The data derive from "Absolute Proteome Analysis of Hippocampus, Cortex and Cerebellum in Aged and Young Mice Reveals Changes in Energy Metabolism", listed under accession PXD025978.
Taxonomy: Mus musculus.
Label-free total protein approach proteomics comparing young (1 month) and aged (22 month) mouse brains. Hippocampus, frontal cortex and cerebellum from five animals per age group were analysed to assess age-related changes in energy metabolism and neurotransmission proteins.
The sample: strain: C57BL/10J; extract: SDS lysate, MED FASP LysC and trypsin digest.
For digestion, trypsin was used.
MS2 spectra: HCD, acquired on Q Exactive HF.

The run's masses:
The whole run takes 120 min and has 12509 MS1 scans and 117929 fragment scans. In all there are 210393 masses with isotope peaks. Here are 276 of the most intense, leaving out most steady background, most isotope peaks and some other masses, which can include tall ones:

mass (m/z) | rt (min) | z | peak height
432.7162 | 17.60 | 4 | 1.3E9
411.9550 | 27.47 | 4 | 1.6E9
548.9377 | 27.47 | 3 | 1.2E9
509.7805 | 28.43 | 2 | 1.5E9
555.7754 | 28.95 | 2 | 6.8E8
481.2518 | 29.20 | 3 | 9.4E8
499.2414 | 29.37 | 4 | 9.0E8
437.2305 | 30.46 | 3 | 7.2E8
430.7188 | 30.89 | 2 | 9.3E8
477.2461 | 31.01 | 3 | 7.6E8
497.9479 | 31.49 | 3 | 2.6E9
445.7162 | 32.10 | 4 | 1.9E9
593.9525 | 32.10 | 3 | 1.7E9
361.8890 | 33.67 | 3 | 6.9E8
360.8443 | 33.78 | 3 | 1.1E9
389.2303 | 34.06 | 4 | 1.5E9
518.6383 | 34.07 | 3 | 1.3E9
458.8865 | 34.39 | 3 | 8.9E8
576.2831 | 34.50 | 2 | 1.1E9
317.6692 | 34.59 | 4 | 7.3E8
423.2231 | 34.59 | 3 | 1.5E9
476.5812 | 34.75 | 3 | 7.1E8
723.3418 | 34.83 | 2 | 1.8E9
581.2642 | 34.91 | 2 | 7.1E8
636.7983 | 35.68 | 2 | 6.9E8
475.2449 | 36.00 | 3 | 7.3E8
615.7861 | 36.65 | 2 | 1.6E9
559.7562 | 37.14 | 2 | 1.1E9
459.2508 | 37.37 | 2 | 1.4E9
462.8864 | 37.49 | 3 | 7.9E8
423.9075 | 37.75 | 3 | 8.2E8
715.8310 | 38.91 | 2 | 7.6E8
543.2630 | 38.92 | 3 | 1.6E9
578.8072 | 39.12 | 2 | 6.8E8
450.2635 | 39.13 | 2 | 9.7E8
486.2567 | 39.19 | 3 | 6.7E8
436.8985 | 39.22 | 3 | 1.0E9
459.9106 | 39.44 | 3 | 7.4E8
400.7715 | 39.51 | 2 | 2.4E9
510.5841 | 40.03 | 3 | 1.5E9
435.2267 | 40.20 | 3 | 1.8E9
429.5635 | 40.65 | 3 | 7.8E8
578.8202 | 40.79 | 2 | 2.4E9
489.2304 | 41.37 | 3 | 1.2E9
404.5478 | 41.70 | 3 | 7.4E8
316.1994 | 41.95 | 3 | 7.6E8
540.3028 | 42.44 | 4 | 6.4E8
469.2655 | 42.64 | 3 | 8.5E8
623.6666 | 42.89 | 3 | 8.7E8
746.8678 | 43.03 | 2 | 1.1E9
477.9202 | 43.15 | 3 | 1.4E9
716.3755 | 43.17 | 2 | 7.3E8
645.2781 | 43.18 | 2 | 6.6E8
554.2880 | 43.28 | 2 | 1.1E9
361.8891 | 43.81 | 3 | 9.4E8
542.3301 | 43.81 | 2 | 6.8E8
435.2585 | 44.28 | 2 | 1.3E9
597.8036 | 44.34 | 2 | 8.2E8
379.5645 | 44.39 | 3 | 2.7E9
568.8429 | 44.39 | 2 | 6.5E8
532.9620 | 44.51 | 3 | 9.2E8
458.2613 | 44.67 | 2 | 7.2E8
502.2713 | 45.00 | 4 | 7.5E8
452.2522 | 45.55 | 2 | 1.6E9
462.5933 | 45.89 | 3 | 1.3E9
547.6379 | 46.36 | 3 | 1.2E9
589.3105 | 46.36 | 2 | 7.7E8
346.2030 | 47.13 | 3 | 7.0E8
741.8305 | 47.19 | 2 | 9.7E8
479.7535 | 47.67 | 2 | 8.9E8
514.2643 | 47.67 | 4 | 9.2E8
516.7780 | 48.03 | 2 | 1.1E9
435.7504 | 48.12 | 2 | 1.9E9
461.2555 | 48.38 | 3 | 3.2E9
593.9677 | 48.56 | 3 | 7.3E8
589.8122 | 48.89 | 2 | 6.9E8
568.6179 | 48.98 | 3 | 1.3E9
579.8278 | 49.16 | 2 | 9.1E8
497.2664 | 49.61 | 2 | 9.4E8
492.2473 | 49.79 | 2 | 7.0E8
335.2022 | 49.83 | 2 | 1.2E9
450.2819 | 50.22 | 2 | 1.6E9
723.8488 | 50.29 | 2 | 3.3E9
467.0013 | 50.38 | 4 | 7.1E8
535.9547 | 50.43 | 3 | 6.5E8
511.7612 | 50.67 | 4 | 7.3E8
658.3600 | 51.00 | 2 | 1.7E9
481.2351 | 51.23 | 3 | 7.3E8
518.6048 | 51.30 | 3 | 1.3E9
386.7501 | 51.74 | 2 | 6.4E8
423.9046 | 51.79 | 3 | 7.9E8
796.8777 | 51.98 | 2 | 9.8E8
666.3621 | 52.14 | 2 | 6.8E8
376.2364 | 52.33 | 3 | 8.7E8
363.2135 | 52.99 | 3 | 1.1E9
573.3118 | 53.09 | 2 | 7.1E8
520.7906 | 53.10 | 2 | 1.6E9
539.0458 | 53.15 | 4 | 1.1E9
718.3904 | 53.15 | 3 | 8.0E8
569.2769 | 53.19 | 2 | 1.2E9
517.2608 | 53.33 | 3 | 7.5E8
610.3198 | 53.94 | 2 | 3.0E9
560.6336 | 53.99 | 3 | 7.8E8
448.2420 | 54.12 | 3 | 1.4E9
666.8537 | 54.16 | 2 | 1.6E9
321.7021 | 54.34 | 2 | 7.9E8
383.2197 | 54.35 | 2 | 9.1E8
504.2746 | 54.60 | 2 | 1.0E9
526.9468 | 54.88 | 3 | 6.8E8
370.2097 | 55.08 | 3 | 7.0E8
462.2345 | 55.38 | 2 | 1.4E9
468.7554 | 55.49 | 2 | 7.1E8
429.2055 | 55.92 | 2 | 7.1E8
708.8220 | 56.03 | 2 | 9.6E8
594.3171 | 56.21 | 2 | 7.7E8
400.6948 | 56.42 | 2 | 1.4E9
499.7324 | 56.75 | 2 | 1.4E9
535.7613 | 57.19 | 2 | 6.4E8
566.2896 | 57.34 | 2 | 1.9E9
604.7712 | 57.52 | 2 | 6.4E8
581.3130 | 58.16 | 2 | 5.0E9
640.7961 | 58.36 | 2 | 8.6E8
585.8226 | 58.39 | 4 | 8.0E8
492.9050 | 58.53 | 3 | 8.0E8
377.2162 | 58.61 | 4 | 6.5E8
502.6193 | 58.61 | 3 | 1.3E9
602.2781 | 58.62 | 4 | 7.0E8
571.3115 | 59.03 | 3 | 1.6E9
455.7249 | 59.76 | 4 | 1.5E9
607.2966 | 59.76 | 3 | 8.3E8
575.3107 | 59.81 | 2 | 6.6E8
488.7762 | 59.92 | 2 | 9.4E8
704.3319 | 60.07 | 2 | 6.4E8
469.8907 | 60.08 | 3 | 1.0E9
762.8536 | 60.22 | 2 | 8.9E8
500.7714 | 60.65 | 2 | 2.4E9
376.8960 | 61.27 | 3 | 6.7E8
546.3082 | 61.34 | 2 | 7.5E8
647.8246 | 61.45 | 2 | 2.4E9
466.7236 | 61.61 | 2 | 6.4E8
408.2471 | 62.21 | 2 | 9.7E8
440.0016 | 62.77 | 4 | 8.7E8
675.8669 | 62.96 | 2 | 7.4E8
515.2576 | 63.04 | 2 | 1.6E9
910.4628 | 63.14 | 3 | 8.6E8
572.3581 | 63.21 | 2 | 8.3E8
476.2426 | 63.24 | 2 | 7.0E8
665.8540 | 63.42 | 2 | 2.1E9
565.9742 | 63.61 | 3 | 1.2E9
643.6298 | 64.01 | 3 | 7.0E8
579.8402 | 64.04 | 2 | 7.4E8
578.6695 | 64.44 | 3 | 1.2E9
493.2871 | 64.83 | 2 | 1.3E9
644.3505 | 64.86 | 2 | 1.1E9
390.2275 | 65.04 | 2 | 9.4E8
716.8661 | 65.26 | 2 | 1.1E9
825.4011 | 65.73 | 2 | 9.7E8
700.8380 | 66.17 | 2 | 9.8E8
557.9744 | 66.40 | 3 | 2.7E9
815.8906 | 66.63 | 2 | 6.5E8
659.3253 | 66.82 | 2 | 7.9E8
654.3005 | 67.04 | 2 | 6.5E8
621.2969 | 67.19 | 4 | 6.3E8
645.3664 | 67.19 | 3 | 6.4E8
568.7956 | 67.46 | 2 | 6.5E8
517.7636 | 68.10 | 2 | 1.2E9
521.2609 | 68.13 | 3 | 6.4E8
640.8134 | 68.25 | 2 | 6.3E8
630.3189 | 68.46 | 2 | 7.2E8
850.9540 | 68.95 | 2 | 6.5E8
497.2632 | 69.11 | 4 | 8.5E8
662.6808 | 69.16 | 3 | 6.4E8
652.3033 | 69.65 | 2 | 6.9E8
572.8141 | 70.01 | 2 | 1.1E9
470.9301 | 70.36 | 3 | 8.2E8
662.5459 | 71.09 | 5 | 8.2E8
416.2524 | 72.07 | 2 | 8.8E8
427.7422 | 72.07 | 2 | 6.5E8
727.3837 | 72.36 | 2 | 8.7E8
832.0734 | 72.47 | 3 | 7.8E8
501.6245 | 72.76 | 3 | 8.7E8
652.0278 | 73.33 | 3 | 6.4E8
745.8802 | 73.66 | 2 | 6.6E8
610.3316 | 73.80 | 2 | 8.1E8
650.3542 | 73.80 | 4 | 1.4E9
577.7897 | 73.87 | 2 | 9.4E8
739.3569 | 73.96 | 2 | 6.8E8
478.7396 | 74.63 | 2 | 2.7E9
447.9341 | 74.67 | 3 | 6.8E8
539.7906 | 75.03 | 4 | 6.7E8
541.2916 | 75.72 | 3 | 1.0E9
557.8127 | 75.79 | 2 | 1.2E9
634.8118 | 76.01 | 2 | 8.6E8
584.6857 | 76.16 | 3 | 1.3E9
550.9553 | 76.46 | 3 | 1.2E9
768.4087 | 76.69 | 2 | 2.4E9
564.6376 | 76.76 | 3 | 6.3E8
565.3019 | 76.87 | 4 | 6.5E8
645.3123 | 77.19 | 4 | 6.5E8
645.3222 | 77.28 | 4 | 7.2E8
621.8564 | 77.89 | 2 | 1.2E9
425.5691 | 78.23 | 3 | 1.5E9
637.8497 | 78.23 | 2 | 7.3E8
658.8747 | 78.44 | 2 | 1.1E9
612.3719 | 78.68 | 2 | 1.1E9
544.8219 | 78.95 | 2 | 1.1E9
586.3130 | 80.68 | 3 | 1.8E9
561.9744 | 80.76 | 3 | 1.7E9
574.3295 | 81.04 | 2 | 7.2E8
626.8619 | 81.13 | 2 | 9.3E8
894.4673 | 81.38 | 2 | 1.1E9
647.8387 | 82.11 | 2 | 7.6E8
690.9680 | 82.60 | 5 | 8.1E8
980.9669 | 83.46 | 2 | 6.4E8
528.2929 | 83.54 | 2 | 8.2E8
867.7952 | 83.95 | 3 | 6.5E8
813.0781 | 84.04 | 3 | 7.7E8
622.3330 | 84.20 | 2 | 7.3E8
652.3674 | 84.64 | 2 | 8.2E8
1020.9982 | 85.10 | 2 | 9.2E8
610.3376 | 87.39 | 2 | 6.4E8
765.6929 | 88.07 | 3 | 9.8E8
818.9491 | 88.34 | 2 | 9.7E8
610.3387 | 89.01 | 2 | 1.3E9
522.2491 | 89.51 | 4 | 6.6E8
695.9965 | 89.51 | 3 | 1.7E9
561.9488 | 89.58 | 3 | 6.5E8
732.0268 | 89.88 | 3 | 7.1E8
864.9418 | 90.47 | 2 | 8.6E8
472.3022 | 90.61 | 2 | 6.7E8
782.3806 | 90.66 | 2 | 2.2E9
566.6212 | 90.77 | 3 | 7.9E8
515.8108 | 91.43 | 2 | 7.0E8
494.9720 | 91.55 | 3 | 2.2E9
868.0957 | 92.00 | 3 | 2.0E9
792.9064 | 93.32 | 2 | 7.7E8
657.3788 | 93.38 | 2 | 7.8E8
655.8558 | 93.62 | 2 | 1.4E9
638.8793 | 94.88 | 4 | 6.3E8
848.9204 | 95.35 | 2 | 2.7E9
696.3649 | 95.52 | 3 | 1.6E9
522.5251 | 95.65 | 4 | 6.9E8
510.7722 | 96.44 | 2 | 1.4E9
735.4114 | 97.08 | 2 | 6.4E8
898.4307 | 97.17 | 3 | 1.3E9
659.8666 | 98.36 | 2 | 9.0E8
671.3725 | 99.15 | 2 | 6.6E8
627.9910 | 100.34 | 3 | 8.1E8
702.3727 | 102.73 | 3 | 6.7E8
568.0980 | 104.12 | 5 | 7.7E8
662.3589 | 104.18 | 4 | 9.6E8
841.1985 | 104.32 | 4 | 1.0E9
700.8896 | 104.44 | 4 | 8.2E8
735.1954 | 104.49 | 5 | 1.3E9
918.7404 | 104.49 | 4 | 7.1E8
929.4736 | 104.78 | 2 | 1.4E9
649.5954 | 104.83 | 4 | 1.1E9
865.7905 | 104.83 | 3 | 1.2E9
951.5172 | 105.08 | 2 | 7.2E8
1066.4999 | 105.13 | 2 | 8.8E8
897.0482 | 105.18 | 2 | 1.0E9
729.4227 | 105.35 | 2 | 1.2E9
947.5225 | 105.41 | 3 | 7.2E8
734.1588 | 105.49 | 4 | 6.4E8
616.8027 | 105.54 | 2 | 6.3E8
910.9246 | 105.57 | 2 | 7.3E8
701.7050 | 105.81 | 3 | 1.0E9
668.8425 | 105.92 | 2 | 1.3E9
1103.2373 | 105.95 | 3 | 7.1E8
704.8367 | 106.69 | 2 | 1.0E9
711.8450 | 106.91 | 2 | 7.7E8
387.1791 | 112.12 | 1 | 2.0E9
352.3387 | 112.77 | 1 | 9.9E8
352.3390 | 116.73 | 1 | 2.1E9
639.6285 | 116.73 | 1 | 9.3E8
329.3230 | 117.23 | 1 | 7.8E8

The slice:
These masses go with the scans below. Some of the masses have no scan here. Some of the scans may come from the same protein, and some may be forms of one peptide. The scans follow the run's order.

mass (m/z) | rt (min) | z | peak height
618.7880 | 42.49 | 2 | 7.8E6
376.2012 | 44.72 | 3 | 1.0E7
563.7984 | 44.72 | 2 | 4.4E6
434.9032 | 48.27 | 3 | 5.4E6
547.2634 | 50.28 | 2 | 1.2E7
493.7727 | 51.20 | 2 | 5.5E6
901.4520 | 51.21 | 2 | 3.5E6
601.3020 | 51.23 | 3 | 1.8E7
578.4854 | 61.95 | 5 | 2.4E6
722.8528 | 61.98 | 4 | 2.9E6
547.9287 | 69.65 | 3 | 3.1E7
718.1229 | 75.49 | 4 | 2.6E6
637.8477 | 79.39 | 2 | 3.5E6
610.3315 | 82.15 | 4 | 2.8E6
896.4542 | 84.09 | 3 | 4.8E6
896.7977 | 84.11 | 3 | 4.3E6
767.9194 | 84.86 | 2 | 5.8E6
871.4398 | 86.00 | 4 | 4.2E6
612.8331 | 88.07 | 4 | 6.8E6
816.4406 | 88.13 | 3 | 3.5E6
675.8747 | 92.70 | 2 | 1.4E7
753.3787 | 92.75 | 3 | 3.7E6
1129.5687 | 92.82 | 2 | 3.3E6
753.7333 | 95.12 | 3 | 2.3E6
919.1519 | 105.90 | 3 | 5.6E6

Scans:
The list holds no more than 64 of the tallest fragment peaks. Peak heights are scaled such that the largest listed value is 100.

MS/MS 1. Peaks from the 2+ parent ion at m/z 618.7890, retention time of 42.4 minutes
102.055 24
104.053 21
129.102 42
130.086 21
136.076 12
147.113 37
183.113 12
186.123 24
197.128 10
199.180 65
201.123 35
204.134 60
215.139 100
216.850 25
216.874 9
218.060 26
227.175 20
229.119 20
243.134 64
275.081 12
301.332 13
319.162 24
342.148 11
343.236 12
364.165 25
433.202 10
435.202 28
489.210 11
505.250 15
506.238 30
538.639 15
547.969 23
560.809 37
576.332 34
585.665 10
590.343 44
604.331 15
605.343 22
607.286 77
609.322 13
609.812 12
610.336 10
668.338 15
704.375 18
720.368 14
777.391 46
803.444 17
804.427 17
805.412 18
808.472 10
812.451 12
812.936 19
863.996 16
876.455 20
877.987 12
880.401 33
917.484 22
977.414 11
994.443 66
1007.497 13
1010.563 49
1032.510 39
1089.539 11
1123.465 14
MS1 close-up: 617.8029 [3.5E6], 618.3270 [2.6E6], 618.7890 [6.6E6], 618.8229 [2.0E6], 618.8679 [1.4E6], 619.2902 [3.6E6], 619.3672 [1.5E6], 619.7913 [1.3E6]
ID: LENCGITAANCK
Posterior probability: 99%
Also possible: none
Source protein: Ribonuclease inhibitor (Rnh1, Q91VI7)
Labelled peaks: 102.06: imm. E, 129.10: y1-H2O, 130.09: y1-NH3, 147.11: y1, 215.14: a2, 243.13: b2, 275.08: NCG internal, 364.17: y3, 435.20: y4, 489.21: y5-NH3, 506.24: y5, 607.29: y6, 720.37: y7, 777.39: y8, 880.40: y9, 977.41: y10-NH3, 994.44: y10
Probably mixed in: DGYRLVVNDGK (2+), giving 204.13: y2, 319.16: y3, 433.20: y4, 704.38: b6, 803.44: b7, 917.48: b8, 1032.51: b9

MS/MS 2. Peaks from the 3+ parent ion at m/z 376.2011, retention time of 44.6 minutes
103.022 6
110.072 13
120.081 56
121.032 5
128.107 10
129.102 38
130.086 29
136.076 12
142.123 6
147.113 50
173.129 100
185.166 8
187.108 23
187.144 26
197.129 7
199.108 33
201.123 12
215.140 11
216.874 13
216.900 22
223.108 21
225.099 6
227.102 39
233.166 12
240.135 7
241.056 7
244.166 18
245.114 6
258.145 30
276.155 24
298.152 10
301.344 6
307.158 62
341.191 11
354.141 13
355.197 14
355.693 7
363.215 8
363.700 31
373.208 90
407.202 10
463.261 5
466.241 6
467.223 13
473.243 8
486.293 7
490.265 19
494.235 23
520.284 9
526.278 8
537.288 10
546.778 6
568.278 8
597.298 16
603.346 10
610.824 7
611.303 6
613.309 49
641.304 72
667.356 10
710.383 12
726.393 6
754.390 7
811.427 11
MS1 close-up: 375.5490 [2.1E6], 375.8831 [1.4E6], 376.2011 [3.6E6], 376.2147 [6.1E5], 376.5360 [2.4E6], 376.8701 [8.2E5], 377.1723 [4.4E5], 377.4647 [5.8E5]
ID: SYRSFLPEK
Posterior probability: 99%
Also possible: none
Source protein: (E3-independent) E2 ubiquitin-conjugating enzyme UBE2O (Ube2o, Q6ZPJ3)
Labelled peaks: 120.08: imm. F, 129.10: y1-H2O, 130.09: y1-NH3, 136.08: imm. Y, 147.11: y1, 187.11: y3^2, 223.11: a2, 258.15: y2-H2O, 276.16: y2, 355.20: y3-H2O, 373.21: y3, 407.20: b3, 466.24: a4, 486.29: y4, 494.24: b4, 520.28: y8^2, 613.31: a5, 641.30: b5, 726.39: a6, 754.39: b6

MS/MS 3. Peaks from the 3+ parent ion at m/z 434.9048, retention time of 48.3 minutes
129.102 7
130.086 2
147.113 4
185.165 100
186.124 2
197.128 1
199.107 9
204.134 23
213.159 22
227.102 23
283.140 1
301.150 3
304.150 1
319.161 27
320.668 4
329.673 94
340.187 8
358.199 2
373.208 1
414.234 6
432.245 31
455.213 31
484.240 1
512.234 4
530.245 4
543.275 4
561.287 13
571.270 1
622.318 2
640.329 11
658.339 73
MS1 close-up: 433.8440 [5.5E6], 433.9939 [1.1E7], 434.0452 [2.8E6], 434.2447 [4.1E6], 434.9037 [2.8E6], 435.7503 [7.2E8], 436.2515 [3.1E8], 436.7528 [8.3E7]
ID: LVAM[+15.9949]TIVGEPEK
Posterior probability: 90%
Also possible: none
Source protein: Cytoplasmic dynein 2 intermediate chain 1 (Dync2i1, Q8C761)
Labelled peaks: 129.10: y1-H2O, 130.09: y1-NH3, 147.11: y1, 185.17: a2, 199.11: EP-CO internal, 213.16: b2, 227.10: EP internal, 320.67: y6-H2O^2, 329.67: y6^2, 373.21: y3, 484.24: y4-H2O, 640.33: y6-H2O, 658.34: y6

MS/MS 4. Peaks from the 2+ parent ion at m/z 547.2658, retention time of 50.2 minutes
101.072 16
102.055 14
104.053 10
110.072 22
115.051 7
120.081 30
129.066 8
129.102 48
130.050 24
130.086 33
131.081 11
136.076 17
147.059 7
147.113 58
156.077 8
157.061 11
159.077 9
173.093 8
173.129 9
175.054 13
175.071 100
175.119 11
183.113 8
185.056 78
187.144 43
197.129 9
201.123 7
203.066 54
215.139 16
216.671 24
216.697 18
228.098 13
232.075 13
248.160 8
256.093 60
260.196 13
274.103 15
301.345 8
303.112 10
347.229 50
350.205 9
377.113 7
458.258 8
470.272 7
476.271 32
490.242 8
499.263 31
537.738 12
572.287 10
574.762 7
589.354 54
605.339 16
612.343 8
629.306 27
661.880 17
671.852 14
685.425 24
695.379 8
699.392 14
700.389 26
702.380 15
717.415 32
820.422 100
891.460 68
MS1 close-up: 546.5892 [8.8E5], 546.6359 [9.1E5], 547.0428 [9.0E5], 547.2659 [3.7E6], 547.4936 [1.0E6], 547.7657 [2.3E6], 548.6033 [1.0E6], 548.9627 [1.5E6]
ID: DSACQLESLK
Posterior probability: 99%
Also possible: none
Source protein: Ribonuclease inhibitor (Rnh1, Q91VI7)
Labelled peaks: 101.07: imm. Q, 102.06: imm. E, 129.10: y1-H2O, 130.09: y1-NH3, 131.08: SA-CO internal, 147.06: AC-CO internal, 147.11: y1, 159.08: SA internal, 173.13: SL-CO internal, 175.05: AC internal, 175.07: a2, 183.11: SL-H2O internal, 185.06: b2-H2O, 201.12: SL internal, 203.07: b2, 232.08: CQ internal, 256.09: b3-H2O, 260.20: y2, 274.10: b3, 303.11: ACQ internal, 347.23: y3, 350.21: y6-H2O^2, 377.11: b4, 458.26: y4-H2O, 476.27: y4, 589.35: y5, 700.39: y6-NH3, 717.42: y6, 820.42: y7, 891.46: y8

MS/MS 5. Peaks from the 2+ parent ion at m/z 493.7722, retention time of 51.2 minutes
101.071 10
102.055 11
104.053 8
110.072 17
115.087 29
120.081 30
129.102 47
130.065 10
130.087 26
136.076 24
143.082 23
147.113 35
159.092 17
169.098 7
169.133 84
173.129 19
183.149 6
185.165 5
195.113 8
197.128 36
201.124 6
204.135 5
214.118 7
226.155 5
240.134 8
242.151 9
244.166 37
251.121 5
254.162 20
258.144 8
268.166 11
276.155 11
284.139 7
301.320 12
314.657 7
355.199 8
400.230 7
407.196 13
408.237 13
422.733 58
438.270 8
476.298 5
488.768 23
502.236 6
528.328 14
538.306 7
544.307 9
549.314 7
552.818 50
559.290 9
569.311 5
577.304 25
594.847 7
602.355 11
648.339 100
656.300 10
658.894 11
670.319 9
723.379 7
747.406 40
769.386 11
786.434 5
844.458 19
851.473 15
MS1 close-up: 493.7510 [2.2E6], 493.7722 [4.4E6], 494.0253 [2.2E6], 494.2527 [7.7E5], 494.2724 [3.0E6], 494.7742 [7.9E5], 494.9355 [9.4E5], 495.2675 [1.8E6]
ID: AAPVAGLMEK
Posterior probability: 99%
Also possible: none
Source protein: (E3-independent) E2 ubiquitin-conjugating enzyme UBE2O (Ube2o, Q6ZPJ3)
Labelled peaks: 102.06: imm. E, 104.05: imm. M, 115.09: a2, 129.10: y1-H2O, 130.09: y1-NH3, 143.08: b2, 147.11: y1, 240.13: b3, 242.15: AGL internal, 258.14: y2-H2O, 268.17: APV internal, 276.16: y2, 407.20: y3, 422.73: y8^2, 438.27: PVAGL internal, 559.29: y5-H2O, 569.31: PVAGLM internal, 577.30: y5, 648.34: y6, 747.41: y7, 844.46: y8

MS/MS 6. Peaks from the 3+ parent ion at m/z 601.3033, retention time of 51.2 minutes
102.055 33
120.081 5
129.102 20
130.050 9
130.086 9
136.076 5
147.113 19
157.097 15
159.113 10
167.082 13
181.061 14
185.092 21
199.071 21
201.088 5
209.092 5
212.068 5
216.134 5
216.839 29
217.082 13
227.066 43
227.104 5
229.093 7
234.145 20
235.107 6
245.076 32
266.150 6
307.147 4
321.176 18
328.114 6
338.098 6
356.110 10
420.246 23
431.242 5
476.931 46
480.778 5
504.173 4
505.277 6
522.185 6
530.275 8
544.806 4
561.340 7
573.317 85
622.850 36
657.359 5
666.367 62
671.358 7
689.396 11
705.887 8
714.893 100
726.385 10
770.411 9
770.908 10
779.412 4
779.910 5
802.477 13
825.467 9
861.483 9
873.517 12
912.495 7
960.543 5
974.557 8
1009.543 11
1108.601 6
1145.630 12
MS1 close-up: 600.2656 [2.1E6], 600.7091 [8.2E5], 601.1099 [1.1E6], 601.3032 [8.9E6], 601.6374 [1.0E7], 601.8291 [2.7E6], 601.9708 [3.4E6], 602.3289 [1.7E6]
ID: EDEPSVGQVARVDVSSK
Posterior probability: 99%
Also possible: none
Source protein: (E3-independent) E2 ubiquitin-conjugating enzyme UBE2O (Ube2o, Q6ZPJ3)
Labelled peaks: 102.06: a1, 129.10: y1-H2O, 130.09: y1-NH3, 147.11: y1, 157.10: VG internal, 167.08: PS-H2O internal, 185.09: PS internal, 209.09: EP-H2O internal, 216.13: y2-H2O, 217.08: a2, 227.07: b2-H2O, 227.10: EP internal, 234.15: y2, 245.08: b2, 321.18: y3, 356.11: b3-H2O, 420.25: y4, 431.24: y8^2, 476.93: y14^3, 480.78: y9^2, 544.81: y10^2, 573.32: y11^2, 622.85: y12^2, 657.36: y13-H2O^2, 666.37: y13^2, 705.89: y14-H2O^2, 714.89: y14^2, 770.41: y15-H2O^2, 770.91: y15-NH3^2, 779.41: y15^2, 779.91: y15^2 M+1, 861.48: y8, 960.54: y9, 1145.63: y11
Probably mixed in: NNTALQSVSLR (2+), giving 229.09: b2, 689.40: y6, 802.48: y7, 873.52: y8, 974.56: y9

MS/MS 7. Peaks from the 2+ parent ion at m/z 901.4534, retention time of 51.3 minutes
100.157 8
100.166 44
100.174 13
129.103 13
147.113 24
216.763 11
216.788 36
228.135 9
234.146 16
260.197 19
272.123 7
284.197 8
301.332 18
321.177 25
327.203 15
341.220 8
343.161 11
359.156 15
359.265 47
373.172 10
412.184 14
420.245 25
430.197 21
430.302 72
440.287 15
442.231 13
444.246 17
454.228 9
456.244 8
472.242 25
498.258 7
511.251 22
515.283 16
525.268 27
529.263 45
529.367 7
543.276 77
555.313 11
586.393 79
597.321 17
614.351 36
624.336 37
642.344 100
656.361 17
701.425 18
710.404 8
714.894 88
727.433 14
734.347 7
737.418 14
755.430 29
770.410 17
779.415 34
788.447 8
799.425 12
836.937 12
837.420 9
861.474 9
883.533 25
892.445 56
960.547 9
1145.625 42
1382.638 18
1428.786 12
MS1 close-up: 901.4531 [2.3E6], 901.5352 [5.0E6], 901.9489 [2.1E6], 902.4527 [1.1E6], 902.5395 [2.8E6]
Same neutral mass as scan 6, at another charge and at about the same time. The peaks in common include scan 6's y2, y3, y4, y8, y9, y11, y14^2 and y15^2.
ID: EDEPSVGQVARVDVSSK
Posterior probability: 99%
Also possible: none
Source protein: (E3-independent) E2 ubiquitin-conjugating enzyme UBE2O (Ube2o, Q6ZPJ3)
Labelled peaks: 129.10: y1-H2O, 147.11: y1, 234.15: y2, 321.18: y3, 420.25: y4, 714.89: y14^2, 770.41: y15-H2O^2, 779.42: y15^2, 861.47: y8, 892.45: precursor-H2O^2, 960.55: y9, 1145.63: y11, 1428.79: y14

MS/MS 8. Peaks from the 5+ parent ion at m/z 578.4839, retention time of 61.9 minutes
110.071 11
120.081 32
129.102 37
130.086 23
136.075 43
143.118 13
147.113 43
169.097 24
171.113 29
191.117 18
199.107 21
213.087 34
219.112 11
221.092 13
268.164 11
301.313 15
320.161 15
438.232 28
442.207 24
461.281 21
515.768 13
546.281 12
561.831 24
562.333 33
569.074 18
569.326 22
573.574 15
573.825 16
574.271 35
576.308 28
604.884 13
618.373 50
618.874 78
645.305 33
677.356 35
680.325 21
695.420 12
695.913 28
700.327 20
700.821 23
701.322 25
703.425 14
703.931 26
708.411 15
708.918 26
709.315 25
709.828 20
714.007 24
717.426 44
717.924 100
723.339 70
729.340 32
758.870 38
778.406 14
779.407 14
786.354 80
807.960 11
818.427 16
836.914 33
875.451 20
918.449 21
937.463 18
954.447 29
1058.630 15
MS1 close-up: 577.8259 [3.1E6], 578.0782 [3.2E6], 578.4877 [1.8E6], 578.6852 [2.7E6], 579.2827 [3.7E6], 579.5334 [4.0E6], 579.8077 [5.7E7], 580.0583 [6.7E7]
ID: RVQSCPDPAVYGVVQSGDHVGRTCMVK
Posterior probability: 90%
Also possible: none
Source protein: (E3-independent) E2 ubiquitin-conjugating enzyme UBE2O (Ube2o, Q6ZPJ3)
Labelled peaks: 110.07: imm. H, 120.08: b2-NH3^2, 129.10: y1-H2O, 130.09: y1-NH3, 136.08: imm. Y, 147.11: y1, 268.16: PAV internal, 320.16: VYG internal, 438.23: y8-H2O^2, 442.21: b8^2, 515.77: y9^2, 546.28: a5, 574.27: b5, 645.31: y12^2, 700.33: y13-H2O^2, 700.82: y13-NH3^2, 701.32: y13-NH3^2 M+1, 758.87: y14^2, 786.35: b7, 836.91: y16^2, 875.45: y8-H2O, 918.45: y17^2, 954.45: b9

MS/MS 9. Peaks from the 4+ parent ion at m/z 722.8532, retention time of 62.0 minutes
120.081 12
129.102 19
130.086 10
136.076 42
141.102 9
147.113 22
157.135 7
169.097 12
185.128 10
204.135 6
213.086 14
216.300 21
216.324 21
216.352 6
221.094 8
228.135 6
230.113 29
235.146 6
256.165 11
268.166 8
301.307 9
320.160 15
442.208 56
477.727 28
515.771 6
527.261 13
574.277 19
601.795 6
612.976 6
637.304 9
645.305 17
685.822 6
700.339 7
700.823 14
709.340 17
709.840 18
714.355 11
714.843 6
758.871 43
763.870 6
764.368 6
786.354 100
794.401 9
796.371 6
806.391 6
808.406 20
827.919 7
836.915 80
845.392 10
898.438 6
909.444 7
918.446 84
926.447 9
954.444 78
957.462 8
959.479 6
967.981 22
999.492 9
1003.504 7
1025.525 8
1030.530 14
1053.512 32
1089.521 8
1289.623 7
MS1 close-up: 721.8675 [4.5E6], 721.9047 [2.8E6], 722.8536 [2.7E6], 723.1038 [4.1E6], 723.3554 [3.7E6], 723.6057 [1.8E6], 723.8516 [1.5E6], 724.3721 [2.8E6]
The same neutral mass as scan 8, at another charge and at about the same time. Shared peaks include scan 8's b8^2, b9, y1, y9^2, y12^2, y14^2, y16^2 and y17^2.
ID: RVQSCPDPAVYGVVQSGDHVGRTCMVK
Posterior probability: 99%
Also possible: none
Source protein: (E3-independent) E2 ubiquitin-conjugating enzyme UBE2O (Ube2o, Q6ZPJ3)
Labelled peaks: 120.08: b2-NH3^2, 129.10: y1-H2O, 130.09: y1-NH3, 136.08: imm. Y, 141.10: PA-CO internal, 147.11: y1, 169.10: PA internal, 213.09: PD internal, 221.09: YG internal, 228.14: VQ internal, 256.17: GVV internal, 268.17: PAV internal, 320.16: VYG internal, 442.21: b8^2, 477.73: b9^2, 515.77: y9^2, 527.26: b10^2, 574.28: b5, 601.80: y11^2, 637.30: b12^2, 645.31: y12^2, 700.34: y13-H2O^2, 700.82: y13-NH3^2, 709.34: y13^2, 709.84: y13^2 M+1, 758.87: y14^2, 786.35: b7, 794.40: y7, 808.41: y15^2, 827.92: y16-H2O^2, 836.92: y16^2, 909.44: y17-H2O^2, 918.45: y17^2, 926.45: a9, 954.44: b9, 959.48: y18-NH3^2, 967.98: y18^2, 1003.50: y19^2, 1025.53: a10, 1030.53: y9, 1053.51: b10, 1289.62: y12

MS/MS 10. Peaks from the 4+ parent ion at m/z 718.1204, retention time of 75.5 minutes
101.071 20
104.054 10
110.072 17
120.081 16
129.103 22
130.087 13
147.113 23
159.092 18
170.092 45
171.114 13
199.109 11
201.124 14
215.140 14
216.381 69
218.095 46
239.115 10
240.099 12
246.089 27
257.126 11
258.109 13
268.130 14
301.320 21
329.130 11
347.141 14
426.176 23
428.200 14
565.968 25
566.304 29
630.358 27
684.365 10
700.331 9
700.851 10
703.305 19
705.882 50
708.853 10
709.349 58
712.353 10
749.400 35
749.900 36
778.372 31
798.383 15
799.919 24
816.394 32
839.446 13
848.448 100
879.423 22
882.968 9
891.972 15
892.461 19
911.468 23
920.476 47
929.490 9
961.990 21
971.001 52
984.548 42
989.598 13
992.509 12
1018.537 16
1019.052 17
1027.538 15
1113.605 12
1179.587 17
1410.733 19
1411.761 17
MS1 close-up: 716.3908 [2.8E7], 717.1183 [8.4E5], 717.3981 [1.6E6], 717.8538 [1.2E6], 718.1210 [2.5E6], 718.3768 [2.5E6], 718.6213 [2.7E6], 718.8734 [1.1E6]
ID: NMTVEQLLTGSPTSPTVEPEKPTREK
Posterior probability: 99%
Also possible: none
Source protein: (E3-independent) E2 ubiquitin-conjugating enzyme UBE2O (Ube2o, Q6ZPJ3)
Labelled peaks: 101.07: imm. Q, 104.05: imm. M, 129.10: y1-H2O, 130.09: y1-NH3, 147.11: y1, 171.11: PT-CO internal, 199.11: PT internal, 201.12: TV internal, 215.14: LT internal, 218.10: a2, 240.10: EQ-H2O internal, 246.09: b2, 258.11: EQ internal, 329.13: b3-H2O, 347.14: b3, 428.20: b4-H2O, 565.97: y15^3, 566.30: y15^3 M+1, 630.36: y5, 703.31: b6, 705.88: y12^2, 749.40: y13^2, 749.90: y13^2 M+1, 798.38: b7-H2O, 799.92: y14^2, 816.39: b7, 839.45: y15-H2O^2, 848.45: y15^2, 882.97: y16-H2O^2, 891.97: y16^2, 911.47: b8-H2O, 920.48: y17^2, 929.49: b8, 961.99: y18-H2O^2, 971.00: y18^2, 984.55: y8, 1018.54: y19-H2O^2, 1027.54: y19^2, 1113.61: y9

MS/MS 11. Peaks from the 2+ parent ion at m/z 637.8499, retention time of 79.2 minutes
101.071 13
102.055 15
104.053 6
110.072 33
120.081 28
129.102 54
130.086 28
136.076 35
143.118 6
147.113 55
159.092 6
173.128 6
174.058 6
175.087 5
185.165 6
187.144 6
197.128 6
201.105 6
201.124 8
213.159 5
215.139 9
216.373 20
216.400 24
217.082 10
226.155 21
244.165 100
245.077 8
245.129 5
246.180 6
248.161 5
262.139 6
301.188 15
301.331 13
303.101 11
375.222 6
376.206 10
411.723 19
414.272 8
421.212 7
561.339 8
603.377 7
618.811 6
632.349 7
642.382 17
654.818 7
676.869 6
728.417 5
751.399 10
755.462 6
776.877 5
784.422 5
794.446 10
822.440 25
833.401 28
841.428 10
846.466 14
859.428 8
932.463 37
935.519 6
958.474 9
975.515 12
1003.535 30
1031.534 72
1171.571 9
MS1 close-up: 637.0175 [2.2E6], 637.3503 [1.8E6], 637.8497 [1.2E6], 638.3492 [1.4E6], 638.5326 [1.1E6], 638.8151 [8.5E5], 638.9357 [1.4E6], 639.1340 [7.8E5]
ID: TVSCLKERNPK
Posterior probability: 40%
Also possible: none of these (confidence 60%)
Source protein: Lipoyl synthase, mitochondrial (Lias, Q99M04), if the peptide is right
Labelled peaks: 102.06: imm. E, 129.10: y1-H2O, 130.09: y1-NH3, 147.11: y1, 173.13: a2, 201.12: b2, 226.16: y2-H2O, 244.17: y2, 632.35: b6, 1003.54: a9, 1031.53: b9
Probably mixed in: HVRVMAGALEGDIFIGPK (3+), giving 301.19: y3, 414.27: y4, 561.34: y5, 822.44: b8, 975.52: y9

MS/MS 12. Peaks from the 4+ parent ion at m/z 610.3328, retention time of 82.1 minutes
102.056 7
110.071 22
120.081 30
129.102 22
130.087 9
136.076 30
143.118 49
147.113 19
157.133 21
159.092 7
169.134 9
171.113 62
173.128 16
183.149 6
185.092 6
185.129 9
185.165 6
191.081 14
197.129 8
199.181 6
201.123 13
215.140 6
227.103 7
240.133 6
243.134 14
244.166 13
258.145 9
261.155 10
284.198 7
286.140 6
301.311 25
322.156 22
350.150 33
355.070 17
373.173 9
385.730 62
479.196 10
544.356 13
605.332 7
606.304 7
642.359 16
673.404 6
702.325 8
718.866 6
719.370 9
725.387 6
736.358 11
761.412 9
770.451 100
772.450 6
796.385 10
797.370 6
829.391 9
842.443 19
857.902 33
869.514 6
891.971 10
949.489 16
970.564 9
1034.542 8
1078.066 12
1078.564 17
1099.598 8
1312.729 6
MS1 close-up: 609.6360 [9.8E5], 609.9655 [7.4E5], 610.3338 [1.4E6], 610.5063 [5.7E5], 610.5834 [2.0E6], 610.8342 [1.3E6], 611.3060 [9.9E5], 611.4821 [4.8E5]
ID: VALSGLDVYAHNVETVPELQRK
Posterior probability: 99%
Also possible: none
Source protein: Lipoyl synthase, mitochondrial (Lias, Q99M04)
Labelled peaks: 102.06: imm. E, 110.07: imm. H, 129.10: y1-H2O, 130.09: y1-NH3, 136.08: imm. Y, 143.12: a2, 147.11: y1, 157.13: AL-CO internal, 169.13: VP-CO internal, 171.11: b2, 173.13: LS-CO internal, 185.13: AL internal, 197.13: VP internal, 201.12: LS internal, 215.14: EL-CO internal, 227.10: PE internal, 240.13: LSG-H2O internal, 243.13: EL internal, 258.15: LSG internal, 284.20: b3, 286.14: GLD internal, 373.17: SGLD internal, 385.73: y6^2, 544.36: y4, 673.40: y5, 725.39: y12^2, 770.45: y6, 842.44: y14^2, 869.51: y7, 891.97: y15^2, 949.49: y16^2, 970.56: y8, 1034.54: y18^2, 1078.07: y19^2, 1078.56: y19^2 M+1, 1099.60: y9, 1312.73: y11

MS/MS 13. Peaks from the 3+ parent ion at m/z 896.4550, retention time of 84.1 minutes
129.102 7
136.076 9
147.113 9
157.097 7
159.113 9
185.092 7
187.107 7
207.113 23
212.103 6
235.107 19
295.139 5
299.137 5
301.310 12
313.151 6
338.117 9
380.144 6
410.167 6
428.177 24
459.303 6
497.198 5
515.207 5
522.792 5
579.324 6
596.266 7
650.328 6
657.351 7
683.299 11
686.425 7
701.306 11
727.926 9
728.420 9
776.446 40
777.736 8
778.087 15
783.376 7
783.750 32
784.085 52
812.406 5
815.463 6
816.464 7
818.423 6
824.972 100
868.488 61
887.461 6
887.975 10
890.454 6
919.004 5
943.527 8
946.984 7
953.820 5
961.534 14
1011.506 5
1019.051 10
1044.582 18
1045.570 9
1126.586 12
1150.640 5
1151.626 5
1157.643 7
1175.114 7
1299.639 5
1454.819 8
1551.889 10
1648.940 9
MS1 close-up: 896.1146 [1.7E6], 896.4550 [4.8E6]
ID: SFCPGGTDSVSPPPSIITQENLGRVK selected as M+1
Posterior probability: 99%
Also possible: none
Source protein: (E3-independent) E2 ubiquitin-conjugating enzyme UBE2O (Ube2o, Q6ZPJ3)
Labelled peaks: 129.10: y1-H2O, 147.11: y1, 157.10: SP-CO internal, 159.11: SV-CO internal, 185.09: SP internal, 187.11: SV internal, 207.11: a2, 212.10: PGG internal, 235.11: b2, 313.15: PGGT internal, 338.12: b3, 428.18: PGGTD internal, 459.30: y4, 515.21: PGGTDS internal, 522.79: y9^2, 686.43: y6, 727.93: y13^2, 776.45: y14^2, 783.75: y23^3, 784.09: y23^3 M+1, 815.46: y7, 816.46: y15-NH3^2, 824.97: y15^2, 868.49: y16^2, 890.45: precursor-NH3^3, 943.53: y8, 961.53: y18^2, 1019.05: y19^2, 1044.58: y9, 1126.59: y22^2, 1157.64: y10, 1175.11: y23^2, 1454.82: y13, 1551.89: y14, 1648.94: y15

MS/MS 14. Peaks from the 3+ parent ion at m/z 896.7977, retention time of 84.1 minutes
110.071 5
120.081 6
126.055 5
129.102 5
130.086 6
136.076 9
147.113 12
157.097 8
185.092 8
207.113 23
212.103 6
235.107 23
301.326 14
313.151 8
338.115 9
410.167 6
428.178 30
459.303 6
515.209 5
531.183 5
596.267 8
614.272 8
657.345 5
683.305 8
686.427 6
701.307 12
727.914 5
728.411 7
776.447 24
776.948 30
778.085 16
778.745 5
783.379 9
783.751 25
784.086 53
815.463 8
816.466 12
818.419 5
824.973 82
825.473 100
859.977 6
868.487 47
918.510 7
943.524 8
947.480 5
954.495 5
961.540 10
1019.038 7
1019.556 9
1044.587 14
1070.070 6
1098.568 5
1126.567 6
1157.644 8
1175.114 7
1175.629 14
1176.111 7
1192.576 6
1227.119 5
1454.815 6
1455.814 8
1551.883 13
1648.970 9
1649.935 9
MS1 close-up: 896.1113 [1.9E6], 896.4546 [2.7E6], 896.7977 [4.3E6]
ID: SFCPGGTDSVSPPPSIITQENLGRVK selected as M+2
Posterior probability: 90%
Also possible: none
Source protein: (E3-independent) E2 ubiquitin-conjugating enzyme UBE2O (Ube2o, Q6ZPJ3)
Labelled peaks: 120.08: imm. F, 129.10: y1-H2O, 130.09: y1-NH3, 147.11: y1, 157.10: SP-CO internal, 185.09: SP internal, 207.11: a2, 212.10: PGG internal, 235.11: b2, 313.15: PGGT internal, 338.12: b3, 428.18: PGGTD internal, 459.30: y4, 515.21: PGGTDS internal, 686.43: y6, 727.91: y13^2, 728.41: y13^2 M+1, 776.45: y14^2, 776.95: y14^2 M+1, 783.75: y23^3, 784.09: y23^3 M+1, 815.46: y7, 816.47: y15-NH3^2, 824.97: y15^2, 825.47: y15^2 M+1, 859.98: y16-NH3^2, 868.49: y16^2, 943.52: y8, 961.54: y18^2, 1019.04: y19^2, 1044.59: y9, 1157.64: y10, 1175.11: y23^2, 1454.82: y13, 1455.81: y13 M+1, 1551.88: y14, 1648.97: y15

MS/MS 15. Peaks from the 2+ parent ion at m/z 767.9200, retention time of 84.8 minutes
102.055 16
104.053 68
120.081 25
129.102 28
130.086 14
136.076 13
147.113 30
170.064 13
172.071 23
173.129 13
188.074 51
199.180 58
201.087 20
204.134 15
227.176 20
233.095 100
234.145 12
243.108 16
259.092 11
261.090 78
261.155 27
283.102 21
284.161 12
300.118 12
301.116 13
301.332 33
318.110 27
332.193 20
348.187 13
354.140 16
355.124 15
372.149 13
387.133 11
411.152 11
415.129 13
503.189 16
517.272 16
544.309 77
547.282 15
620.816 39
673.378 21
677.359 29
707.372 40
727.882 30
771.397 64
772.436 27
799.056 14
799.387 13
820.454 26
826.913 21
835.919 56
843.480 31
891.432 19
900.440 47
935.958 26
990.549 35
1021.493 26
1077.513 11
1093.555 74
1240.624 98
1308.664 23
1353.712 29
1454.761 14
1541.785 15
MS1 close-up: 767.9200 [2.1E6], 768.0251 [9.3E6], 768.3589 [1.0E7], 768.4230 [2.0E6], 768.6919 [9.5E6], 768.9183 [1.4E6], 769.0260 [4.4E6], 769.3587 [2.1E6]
ID: LIGTNCIIYPVNSK
Posterior probability: 99%
Also possible: none
Source protein: (E3-independent) E2 ubiquitin-conjugating enzyme UBE2O (Ube2o, Q6ZPJ3)
Labelled peaks: 129.10: y1-H2O, 130.09: y1-NH3, 136.08: imm. Y, 147.11: y1, 199.18: a2, 227.18: b2, 234.15: y2, 348.19: y3, 544.31: y5, 707.37: y6, 820.45: y7, 1308.66: y12
Probably mixed in: MEGNAEESTLFCFAVRGQAGGK (3+), giving 204.13: y2, 261.09: b2, 261.16: y3, 318.11: b3, 332.19: y4, 503.19: b5, 517.27: y6, 673.38: y7, 843.48: y9, 990.55: y10, 1093.56: y11, 1240.62: y12, 1353.71: y13, 1454.76: y14, 1541.79: y15

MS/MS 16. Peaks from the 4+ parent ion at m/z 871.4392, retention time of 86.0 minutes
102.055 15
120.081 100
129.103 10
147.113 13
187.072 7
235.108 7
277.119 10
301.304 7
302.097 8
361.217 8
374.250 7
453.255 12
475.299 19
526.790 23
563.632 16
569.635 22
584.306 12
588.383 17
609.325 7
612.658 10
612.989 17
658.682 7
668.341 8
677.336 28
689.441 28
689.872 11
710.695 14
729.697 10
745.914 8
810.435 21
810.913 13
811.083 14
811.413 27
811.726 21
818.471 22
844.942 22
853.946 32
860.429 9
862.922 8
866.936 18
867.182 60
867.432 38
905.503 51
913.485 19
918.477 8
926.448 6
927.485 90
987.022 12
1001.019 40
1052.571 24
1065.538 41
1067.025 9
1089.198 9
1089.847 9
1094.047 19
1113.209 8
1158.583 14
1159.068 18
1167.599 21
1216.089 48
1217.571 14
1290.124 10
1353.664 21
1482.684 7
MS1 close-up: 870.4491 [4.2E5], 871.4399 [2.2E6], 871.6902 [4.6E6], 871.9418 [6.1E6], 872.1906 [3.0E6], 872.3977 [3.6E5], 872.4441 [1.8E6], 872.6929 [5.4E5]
ID: unidentified

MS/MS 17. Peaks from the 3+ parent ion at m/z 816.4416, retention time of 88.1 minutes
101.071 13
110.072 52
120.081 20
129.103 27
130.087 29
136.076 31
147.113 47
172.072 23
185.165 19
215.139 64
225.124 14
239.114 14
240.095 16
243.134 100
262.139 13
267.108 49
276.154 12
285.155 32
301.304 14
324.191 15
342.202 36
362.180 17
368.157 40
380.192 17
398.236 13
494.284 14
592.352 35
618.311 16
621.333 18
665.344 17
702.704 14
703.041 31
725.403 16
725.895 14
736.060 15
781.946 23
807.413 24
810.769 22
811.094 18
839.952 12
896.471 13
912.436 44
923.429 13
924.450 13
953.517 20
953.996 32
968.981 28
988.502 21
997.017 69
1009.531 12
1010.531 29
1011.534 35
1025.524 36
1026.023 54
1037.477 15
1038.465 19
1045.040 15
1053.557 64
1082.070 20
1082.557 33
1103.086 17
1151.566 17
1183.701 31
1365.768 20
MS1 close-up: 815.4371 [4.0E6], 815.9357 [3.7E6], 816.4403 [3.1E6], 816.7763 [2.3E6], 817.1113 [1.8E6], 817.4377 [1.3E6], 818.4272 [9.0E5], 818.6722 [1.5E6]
ID: ELVLSNNDLHEPGVRILCQGLK
Posterior probability: 90%
Also possible: none
Source protein: Ribonuclease inhibitor (Rnh1, Q91VI7)
Labelled peaks: 101.07: imm. Q, 110.07: imm. H, 129.10: y1-H2O, 130.09: y1-NH3, 147.11: y1, 215.14: a2, 225.12: b2-H2O, 239.11: HE-CO internal, 243.13: b2, 267.11: HE internal, 324.19: b3-H2O, 342.20: b3, 362.18: LHE-H2O internal, 380.19: LHE internal, 592.35: y11^2, 702.70: y19^3, 703.04: y19^3 M+1, 725.40: y13^2, 781.95: y14^2, 810.77: precursor-NH3^3, 988.50: y18-NH3^2, 997.02: y18^2, 1045.04: y19-NH3^2, 1053.56: y19^2, 1103.09: y20^2, 1183.70: y11

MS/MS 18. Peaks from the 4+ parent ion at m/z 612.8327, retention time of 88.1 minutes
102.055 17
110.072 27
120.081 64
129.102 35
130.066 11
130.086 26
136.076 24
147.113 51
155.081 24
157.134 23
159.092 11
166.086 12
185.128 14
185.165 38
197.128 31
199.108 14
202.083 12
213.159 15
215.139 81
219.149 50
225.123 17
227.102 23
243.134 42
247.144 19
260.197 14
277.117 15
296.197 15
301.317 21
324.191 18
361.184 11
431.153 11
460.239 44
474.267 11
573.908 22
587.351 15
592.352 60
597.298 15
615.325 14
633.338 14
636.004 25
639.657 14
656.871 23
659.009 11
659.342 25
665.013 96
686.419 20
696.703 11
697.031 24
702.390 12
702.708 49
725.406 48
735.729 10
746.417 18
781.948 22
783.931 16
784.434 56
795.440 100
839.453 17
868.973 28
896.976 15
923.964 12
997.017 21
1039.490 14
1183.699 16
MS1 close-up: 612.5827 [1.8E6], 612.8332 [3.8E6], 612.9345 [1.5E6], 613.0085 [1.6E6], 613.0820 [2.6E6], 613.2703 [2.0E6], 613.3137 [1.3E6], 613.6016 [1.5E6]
ID: ELVLSNNDLHEPGVRILCQGLK selected as M+1
Posterior probability: 98%
Also possible: none
Source protein: Ribonuclease inhibitor (Rnh1, Q91VI7)
Labelled peaks: 102.06: a1, 110.07: imm. H, 129.10: y1-H2O, 130.09: y1-NH3, 147.11: y1, 155.08: PG internal, 185.17: LV-CO internal, 199.11: EP-CO internal, 202.08: SN internal, 213.16: LV internal, 215.14: a2, 225.12: b2-H2O, 227.10: EP internal, 243.13: b2, 260.20: y2, 324.19: b3-H2O, 431.15: SNND internal, 592.35: y11^2, 636.00: y17^3, 656.87: y12^2, 665.01: y18^3, 702.71: y19^3, 725.41: y13^2, 735.73: y20^3, 781.95: y14^2, 839.45: y15^2, 997.02: y18^2, 1183.70: y11

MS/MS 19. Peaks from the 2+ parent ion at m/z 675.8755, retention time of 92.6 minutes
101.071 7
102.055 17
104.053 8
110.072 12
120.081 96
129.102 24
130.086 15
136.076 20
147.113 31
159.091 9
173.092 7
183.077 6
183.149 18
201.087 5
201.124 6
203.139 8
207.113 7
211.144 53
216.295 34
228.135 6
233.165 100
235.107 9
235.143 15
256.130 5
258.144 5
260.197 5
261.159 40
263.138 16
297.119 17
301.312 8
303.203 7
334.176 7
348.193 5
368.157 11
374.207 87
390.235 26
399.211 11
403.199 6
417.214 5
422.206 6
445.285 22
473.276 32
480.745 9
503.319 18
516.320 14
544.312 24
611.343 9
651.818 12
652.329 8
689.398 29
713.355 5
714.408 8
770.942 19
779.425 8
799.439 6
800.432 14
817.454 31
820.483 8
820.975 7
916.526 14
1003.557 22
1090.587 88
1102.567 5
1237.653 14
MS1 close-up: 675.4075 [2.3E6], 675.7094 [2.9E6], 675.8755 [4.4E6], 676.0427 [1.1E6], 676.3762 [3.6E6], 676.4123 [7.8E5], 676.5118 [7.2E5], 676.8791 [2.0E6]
ID: IFSSVQWLSGVK
Posterior probability: 99%
Also possible: none
Source protein: (E3-independent) E2 ubiquitin-conjugating enzyme UBE2O (Ube2o, Q6ZPJ3)
Labelled peaks: 101.07: imm. Q, 120.08: imm. F, 129.10: y1-H2O, 130.09: y1-NH3, 147.11: y1, 159.09: imm. W, 201.12: LS internal, 207.11: FS-CO internal, 228.14: VQ internal, 233.17: a2, 235.11: FS internal, 258.14: LSG internal, 261.16: b2, 303.20: y3, 348.19: b3, 390.24: y4, 417.21: b4-H2O, 503.32: y5, 689.40: y6, 799.44: y7-H2O, 800.43: y7-NH3, 817.45: y7, 916.53: y8, 1003.56: y9, 1090.59: y10, 1237.65: y11

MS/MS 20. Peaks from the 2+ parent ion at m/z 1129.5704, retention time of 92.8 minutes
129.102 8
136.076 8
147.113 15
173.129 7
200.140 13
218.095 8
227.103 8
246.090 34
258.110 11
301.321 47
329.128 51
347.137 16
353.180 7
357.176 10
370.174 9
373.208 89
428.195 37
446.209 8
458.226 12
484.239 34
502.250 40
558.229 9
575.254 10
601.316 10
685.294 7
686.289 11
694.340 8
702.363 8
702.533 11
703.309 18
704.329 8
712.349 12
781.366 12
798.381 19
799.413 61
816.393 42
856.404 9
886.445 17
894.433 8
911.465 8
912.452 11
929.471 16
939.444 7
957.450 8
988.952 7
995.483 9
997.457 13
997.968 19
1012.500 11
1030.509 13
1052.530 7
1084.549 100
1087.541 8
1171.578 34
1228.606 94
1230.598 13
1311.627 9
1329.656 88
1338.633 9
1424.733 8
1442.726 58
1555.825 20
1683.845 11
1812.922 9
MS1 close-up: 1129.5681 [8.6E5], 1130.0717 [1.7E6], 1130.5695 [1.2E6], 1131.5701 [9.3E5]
Relative to scan 10, the neutral mass is about 611.33 Da lighter. Recurring here: that scan's b2, b3, b6, b7, b8 and y1.
ID: NMTVEQLLTGSPTSPTVEPEK
Posterior probability: 90%
Also possible: none
Source protein: (E3-independent) E2 ubiquitin-conjugating enzyme UBE2O (Ube2o, Q6ZPJ3)
Labelled peaks: 129.10: y1-H2O, 147.11: y1, 218.10: a2, 227.10: EP internal, 246.09: b2, 258.11: EQ internal, 329.13: b3-H2O, 347.14: b3, 357.18: VEQ internal, 373.21: y3, 428.20: b4-H2O, 446.21: b4, 458.23: TVEQ internal, 484.24: y4-H2O, 502.25: y4, 558.23: b5-NH3, 575.25: b5, 601.32: y5, 685.29: b6-H2O, 686.29: b6-NH3, 702.36: y6, 703.31: b6, 798.38: b7-H2O, 799.41: y7, 816.39: b7, 886.45: y8, 911.47: b8-H2O, 912.45: b8-NH3, 929.47: b8, 1012.50: b9-H2O, 1030.51: b9, 1084.55: y10, 1087.54: b10, 1171.58: y11, 1228.61: y12, 1311.63: y13-H2O, 1329.66: y13, 1424.73: y14-H2O, 1442.73: y14, 1555.83: y15, 1812.92: y17

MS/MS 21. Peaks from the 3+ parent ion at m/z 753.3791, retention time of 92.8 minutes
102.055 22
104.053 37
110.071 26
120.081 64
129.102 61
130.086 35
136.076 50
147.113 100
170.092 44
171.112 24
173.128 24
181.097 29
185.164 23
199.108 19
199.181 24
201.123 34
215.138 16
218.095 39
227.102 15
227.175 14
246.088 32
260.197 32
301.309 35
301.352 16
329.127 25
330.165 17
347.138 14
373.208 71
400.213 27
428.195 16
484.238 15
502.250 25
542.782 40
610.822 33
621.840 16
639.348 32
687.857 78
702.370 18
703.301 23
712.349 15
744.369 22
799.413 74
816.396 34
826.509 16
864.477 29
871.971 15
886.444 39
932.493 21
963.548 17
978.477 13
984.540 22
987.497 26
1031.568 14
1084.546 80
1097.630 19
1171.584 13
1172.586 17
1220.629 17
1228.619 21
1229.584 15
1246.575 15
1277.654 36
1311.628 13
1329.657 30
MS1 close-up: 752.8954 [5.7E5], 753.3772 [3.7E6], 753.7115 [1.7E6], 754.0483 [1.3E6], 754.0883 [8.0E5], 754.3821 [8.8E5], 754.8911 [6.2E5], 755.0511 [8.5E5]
Same neutral mass as scan 20, at another charge and at about the same time. Recurring here: that scan's y4, y6, y7, y8, y10, y11, y12 and y13.
ID: NMTVEQLLTGSPTSPTVEPEK
Posterior probability: 99%
Also possible: none
Source protein: (E3-independent) E2 ubiquitin-conjugating enzyme UBE2O (Ube2o, Q6ZPJ3)
Labelled peaks: 102.06: imm. E, 104.05: imm. M, 129.10: y1-H2O, 130.09: y1-NH3, 147.11: y1, 171.11: PT-CO internal, 173.13: TV-CO internal, 181.10: PT-H2O internal, 199.11: PT internal, 199.18: LL-CO internal, 201.12: TV internal, 215.14: LT internal, 218.10: a2, 227.10: EP internal, 227.18: LL internal, 246.09: b2, 329.13: b3-H2O, 330.17: TVE internal, 347.14: b3, 373.21: y3, 400.21: y7^2, 428.20: b4-H2O, 484.24: y4-H2O, 502.25: y4, 542.78: y10^2, 702.37: y6, 703.30: b6, 799.41: y7, 816.40: b7, 886.44: y8, 987.50: y9, 1084.55: y10, 1171.58: y11, 1172.59: y11 M+1, 1228.62: y12, 1311.63: y13-H2O, 1329.66: y13

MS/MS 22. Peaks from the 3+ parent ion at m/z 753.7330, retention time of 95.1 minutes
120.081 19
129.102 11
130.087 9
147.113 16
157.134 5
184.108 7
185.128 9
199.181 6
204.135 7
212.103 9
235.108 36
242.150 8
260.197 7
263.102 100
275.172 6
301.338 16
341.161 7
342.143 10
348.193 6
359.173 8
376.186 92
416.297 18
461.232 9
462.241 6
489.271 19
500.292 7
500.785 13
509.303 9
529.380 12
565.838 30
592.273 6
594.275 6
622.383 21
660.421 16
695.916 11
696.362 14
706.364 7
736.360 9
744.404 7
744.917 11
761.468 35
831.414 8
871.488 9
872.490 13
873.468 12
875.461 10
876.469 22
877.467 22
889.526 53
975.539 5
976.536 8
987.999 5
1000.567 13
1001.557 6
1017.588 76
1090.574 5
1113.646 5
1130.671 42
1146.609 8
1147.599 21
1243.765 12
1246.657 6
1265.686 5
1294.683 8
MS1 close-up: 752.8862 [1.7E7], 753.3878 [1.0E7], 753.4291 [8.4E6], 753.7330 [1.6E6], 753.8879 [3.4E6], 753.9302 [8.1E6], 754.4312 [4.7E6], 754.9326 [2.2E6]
ID: VGNELGFLYTASGPLVRSSYK selected as M+1
Posterior probability: 55%
Also possible: none of these (confidence 45%)
Source protein: Lipoyl synthase, mitochondrial (Lias, Q99M04), if the peptide is right
Labelled peaks: 120.08: imm. F, 129.10: a2, 130.09: y1-NH3, 147.11: y1, 706.36: y13-NH3^2, 873.47: y16^2, 1146.61: y11-H2O, 1147.60: b11-H2O, 1265.69: y12

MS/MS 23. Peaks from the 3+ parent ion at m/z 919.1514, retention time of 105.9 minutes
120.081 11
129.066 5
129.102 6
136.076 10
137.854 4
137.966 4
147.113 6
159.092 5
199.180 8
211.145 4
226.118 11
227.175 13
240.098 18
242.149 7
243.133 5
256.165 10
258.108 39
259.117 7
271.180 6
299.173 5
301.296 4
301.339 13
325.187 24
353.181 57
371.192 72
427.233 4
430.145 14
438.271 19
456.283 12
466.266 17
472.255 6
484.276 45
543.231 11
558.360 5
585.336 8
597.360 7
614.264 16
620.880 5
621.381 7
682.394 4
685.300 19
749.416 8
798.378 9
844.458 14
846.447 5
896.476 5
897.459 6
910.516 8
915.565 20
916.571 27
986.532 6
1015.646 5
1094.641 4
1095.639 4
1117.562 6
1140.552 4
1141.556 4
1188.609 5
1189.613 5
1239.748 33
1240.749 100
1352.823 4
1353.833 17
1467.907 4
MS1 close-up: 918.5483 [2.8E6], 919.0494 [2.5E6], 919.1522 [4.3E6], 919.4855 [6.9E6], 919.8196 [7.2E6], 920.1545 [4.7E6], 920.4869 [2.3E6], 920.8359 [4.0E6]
ID: GVVISEEAATAAIQGAVAMAAPVAGLMEK
Posterior probability: 90%
Also possible: none
Source protein: (E3-independent) E2 ubiquitin-conjugating enzyme UBE2O (Ube2o, Q6ZPJ3)
Labelled peaks: 129.10: a2, 147.11: y1, 256.17: b3, 438.27: b5-H2O, 456.28: b5, 844.46: y8, 986.53: y10, 1117.56: y11, 1188.61: y12, 1189.61: y12 M+1
Probably mixed in: EQLIIPQVPLFNILAK (2+), giving 258.11: b2, 371.19: b3, 484.28: b4, 558.36: y5, 597.36: b5, 915.57: y8, 1239.75: y11, 1352.82: y12

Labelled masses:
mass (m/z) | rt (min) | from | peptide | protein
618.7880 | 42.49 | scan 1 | LENCGITAANCK | Rnh1
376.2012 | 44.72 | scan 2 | SYRSFLPEK | Ube2o
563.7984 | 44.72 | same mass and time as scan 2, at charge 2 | SYRSFLPEK | Ube2o
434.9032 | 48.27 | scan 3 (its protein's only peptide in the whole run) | LVAM[+15.9949]TIVGEPEK | Dync2i1 (rests on one peptide)
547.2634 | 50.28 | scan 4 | DSACQLESLK | Rnh1
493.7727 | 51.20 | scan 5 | AAPVAGLMEK | Ube2o
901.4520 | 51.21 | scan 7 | EDEPSVGQVARVDVSSK | Ube2o
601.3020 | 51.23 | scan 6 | EDEPSVGQVARVDVSSK | Ube2o
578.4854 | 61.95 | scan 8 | RVQSCPDPAVYGVVQSGDHVGRTCMVK | Ube2o
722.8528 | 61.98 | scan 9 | RVQSCPDPAVYGVVQSGDHVGRTCMVK | Ube2o
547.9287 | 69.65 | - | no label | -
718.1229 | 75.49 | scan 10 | NMTVEQLLTGSPTSPTVEPEKPTREK | Ube2o
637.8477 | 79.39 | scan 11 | TVSCLKERNPK (only a guess) | Lias, if the peptide is right
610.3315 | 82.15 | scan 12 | VALSGLDVYAHNVETVPELQRK | Lias
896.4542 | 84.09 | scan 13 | SFCPGGTDSVSPPPSIITQENLGRVK selected as M+1 | Ube2o
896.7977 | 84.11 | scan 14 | SFCPGGTDSVSPPPSIITQENLGRVK selected as M+2 | Ube2o
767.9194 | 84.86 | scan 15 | LIGTNCIIYPVNSK | Ube2o
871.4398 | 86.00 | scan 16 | no label | -
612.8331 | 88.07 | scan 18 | ELVLSNNDLHEPGVRILCQGLK selected as M+1 | Rnh1
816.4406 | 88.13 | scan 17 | ELVLSNNDLHEPGVRILCQGLK | Rnh1
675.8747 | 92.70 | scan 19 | IFSSVQWLSGVK | Ube2o
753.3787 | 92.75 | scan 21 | NMTVEQLLTGSPTSPTVEPEK | Ube2o
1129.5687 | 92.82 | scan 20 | NMTVEQLLTGSPTSPTVEPEK | Ube2o
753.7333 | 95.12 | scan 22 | VGNELGFLYTASGPLVRSSYK selected as M+1 (uncertain) | Lias, if the peptide is right
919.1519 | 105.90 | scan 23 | GVVISEEAATAAIQGAVAMAAPVAGLMEK | Ube2o

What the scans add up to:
- Scans 1, 4, 17 and 18: 3 peptides of Ribonuclease inhibitor (Rnh1, Q91VI7). These scans cover residues 169-212 of its 456 residues.
- Scans 2, 5, 6, 7, 8, 9, 10, 13, 14, 15, 19, 20, 21 and 23: 10 peptides of (E3-independent) E2 ubiquitin-conjugating enzyme UBE2O (Ube2o, Q6ZPJ3). These scans cover residues 172-185, 267-278, 307-332, 589-615, 668-684, 770-798, 823-848 and 1236-1244 of its 1288 residues.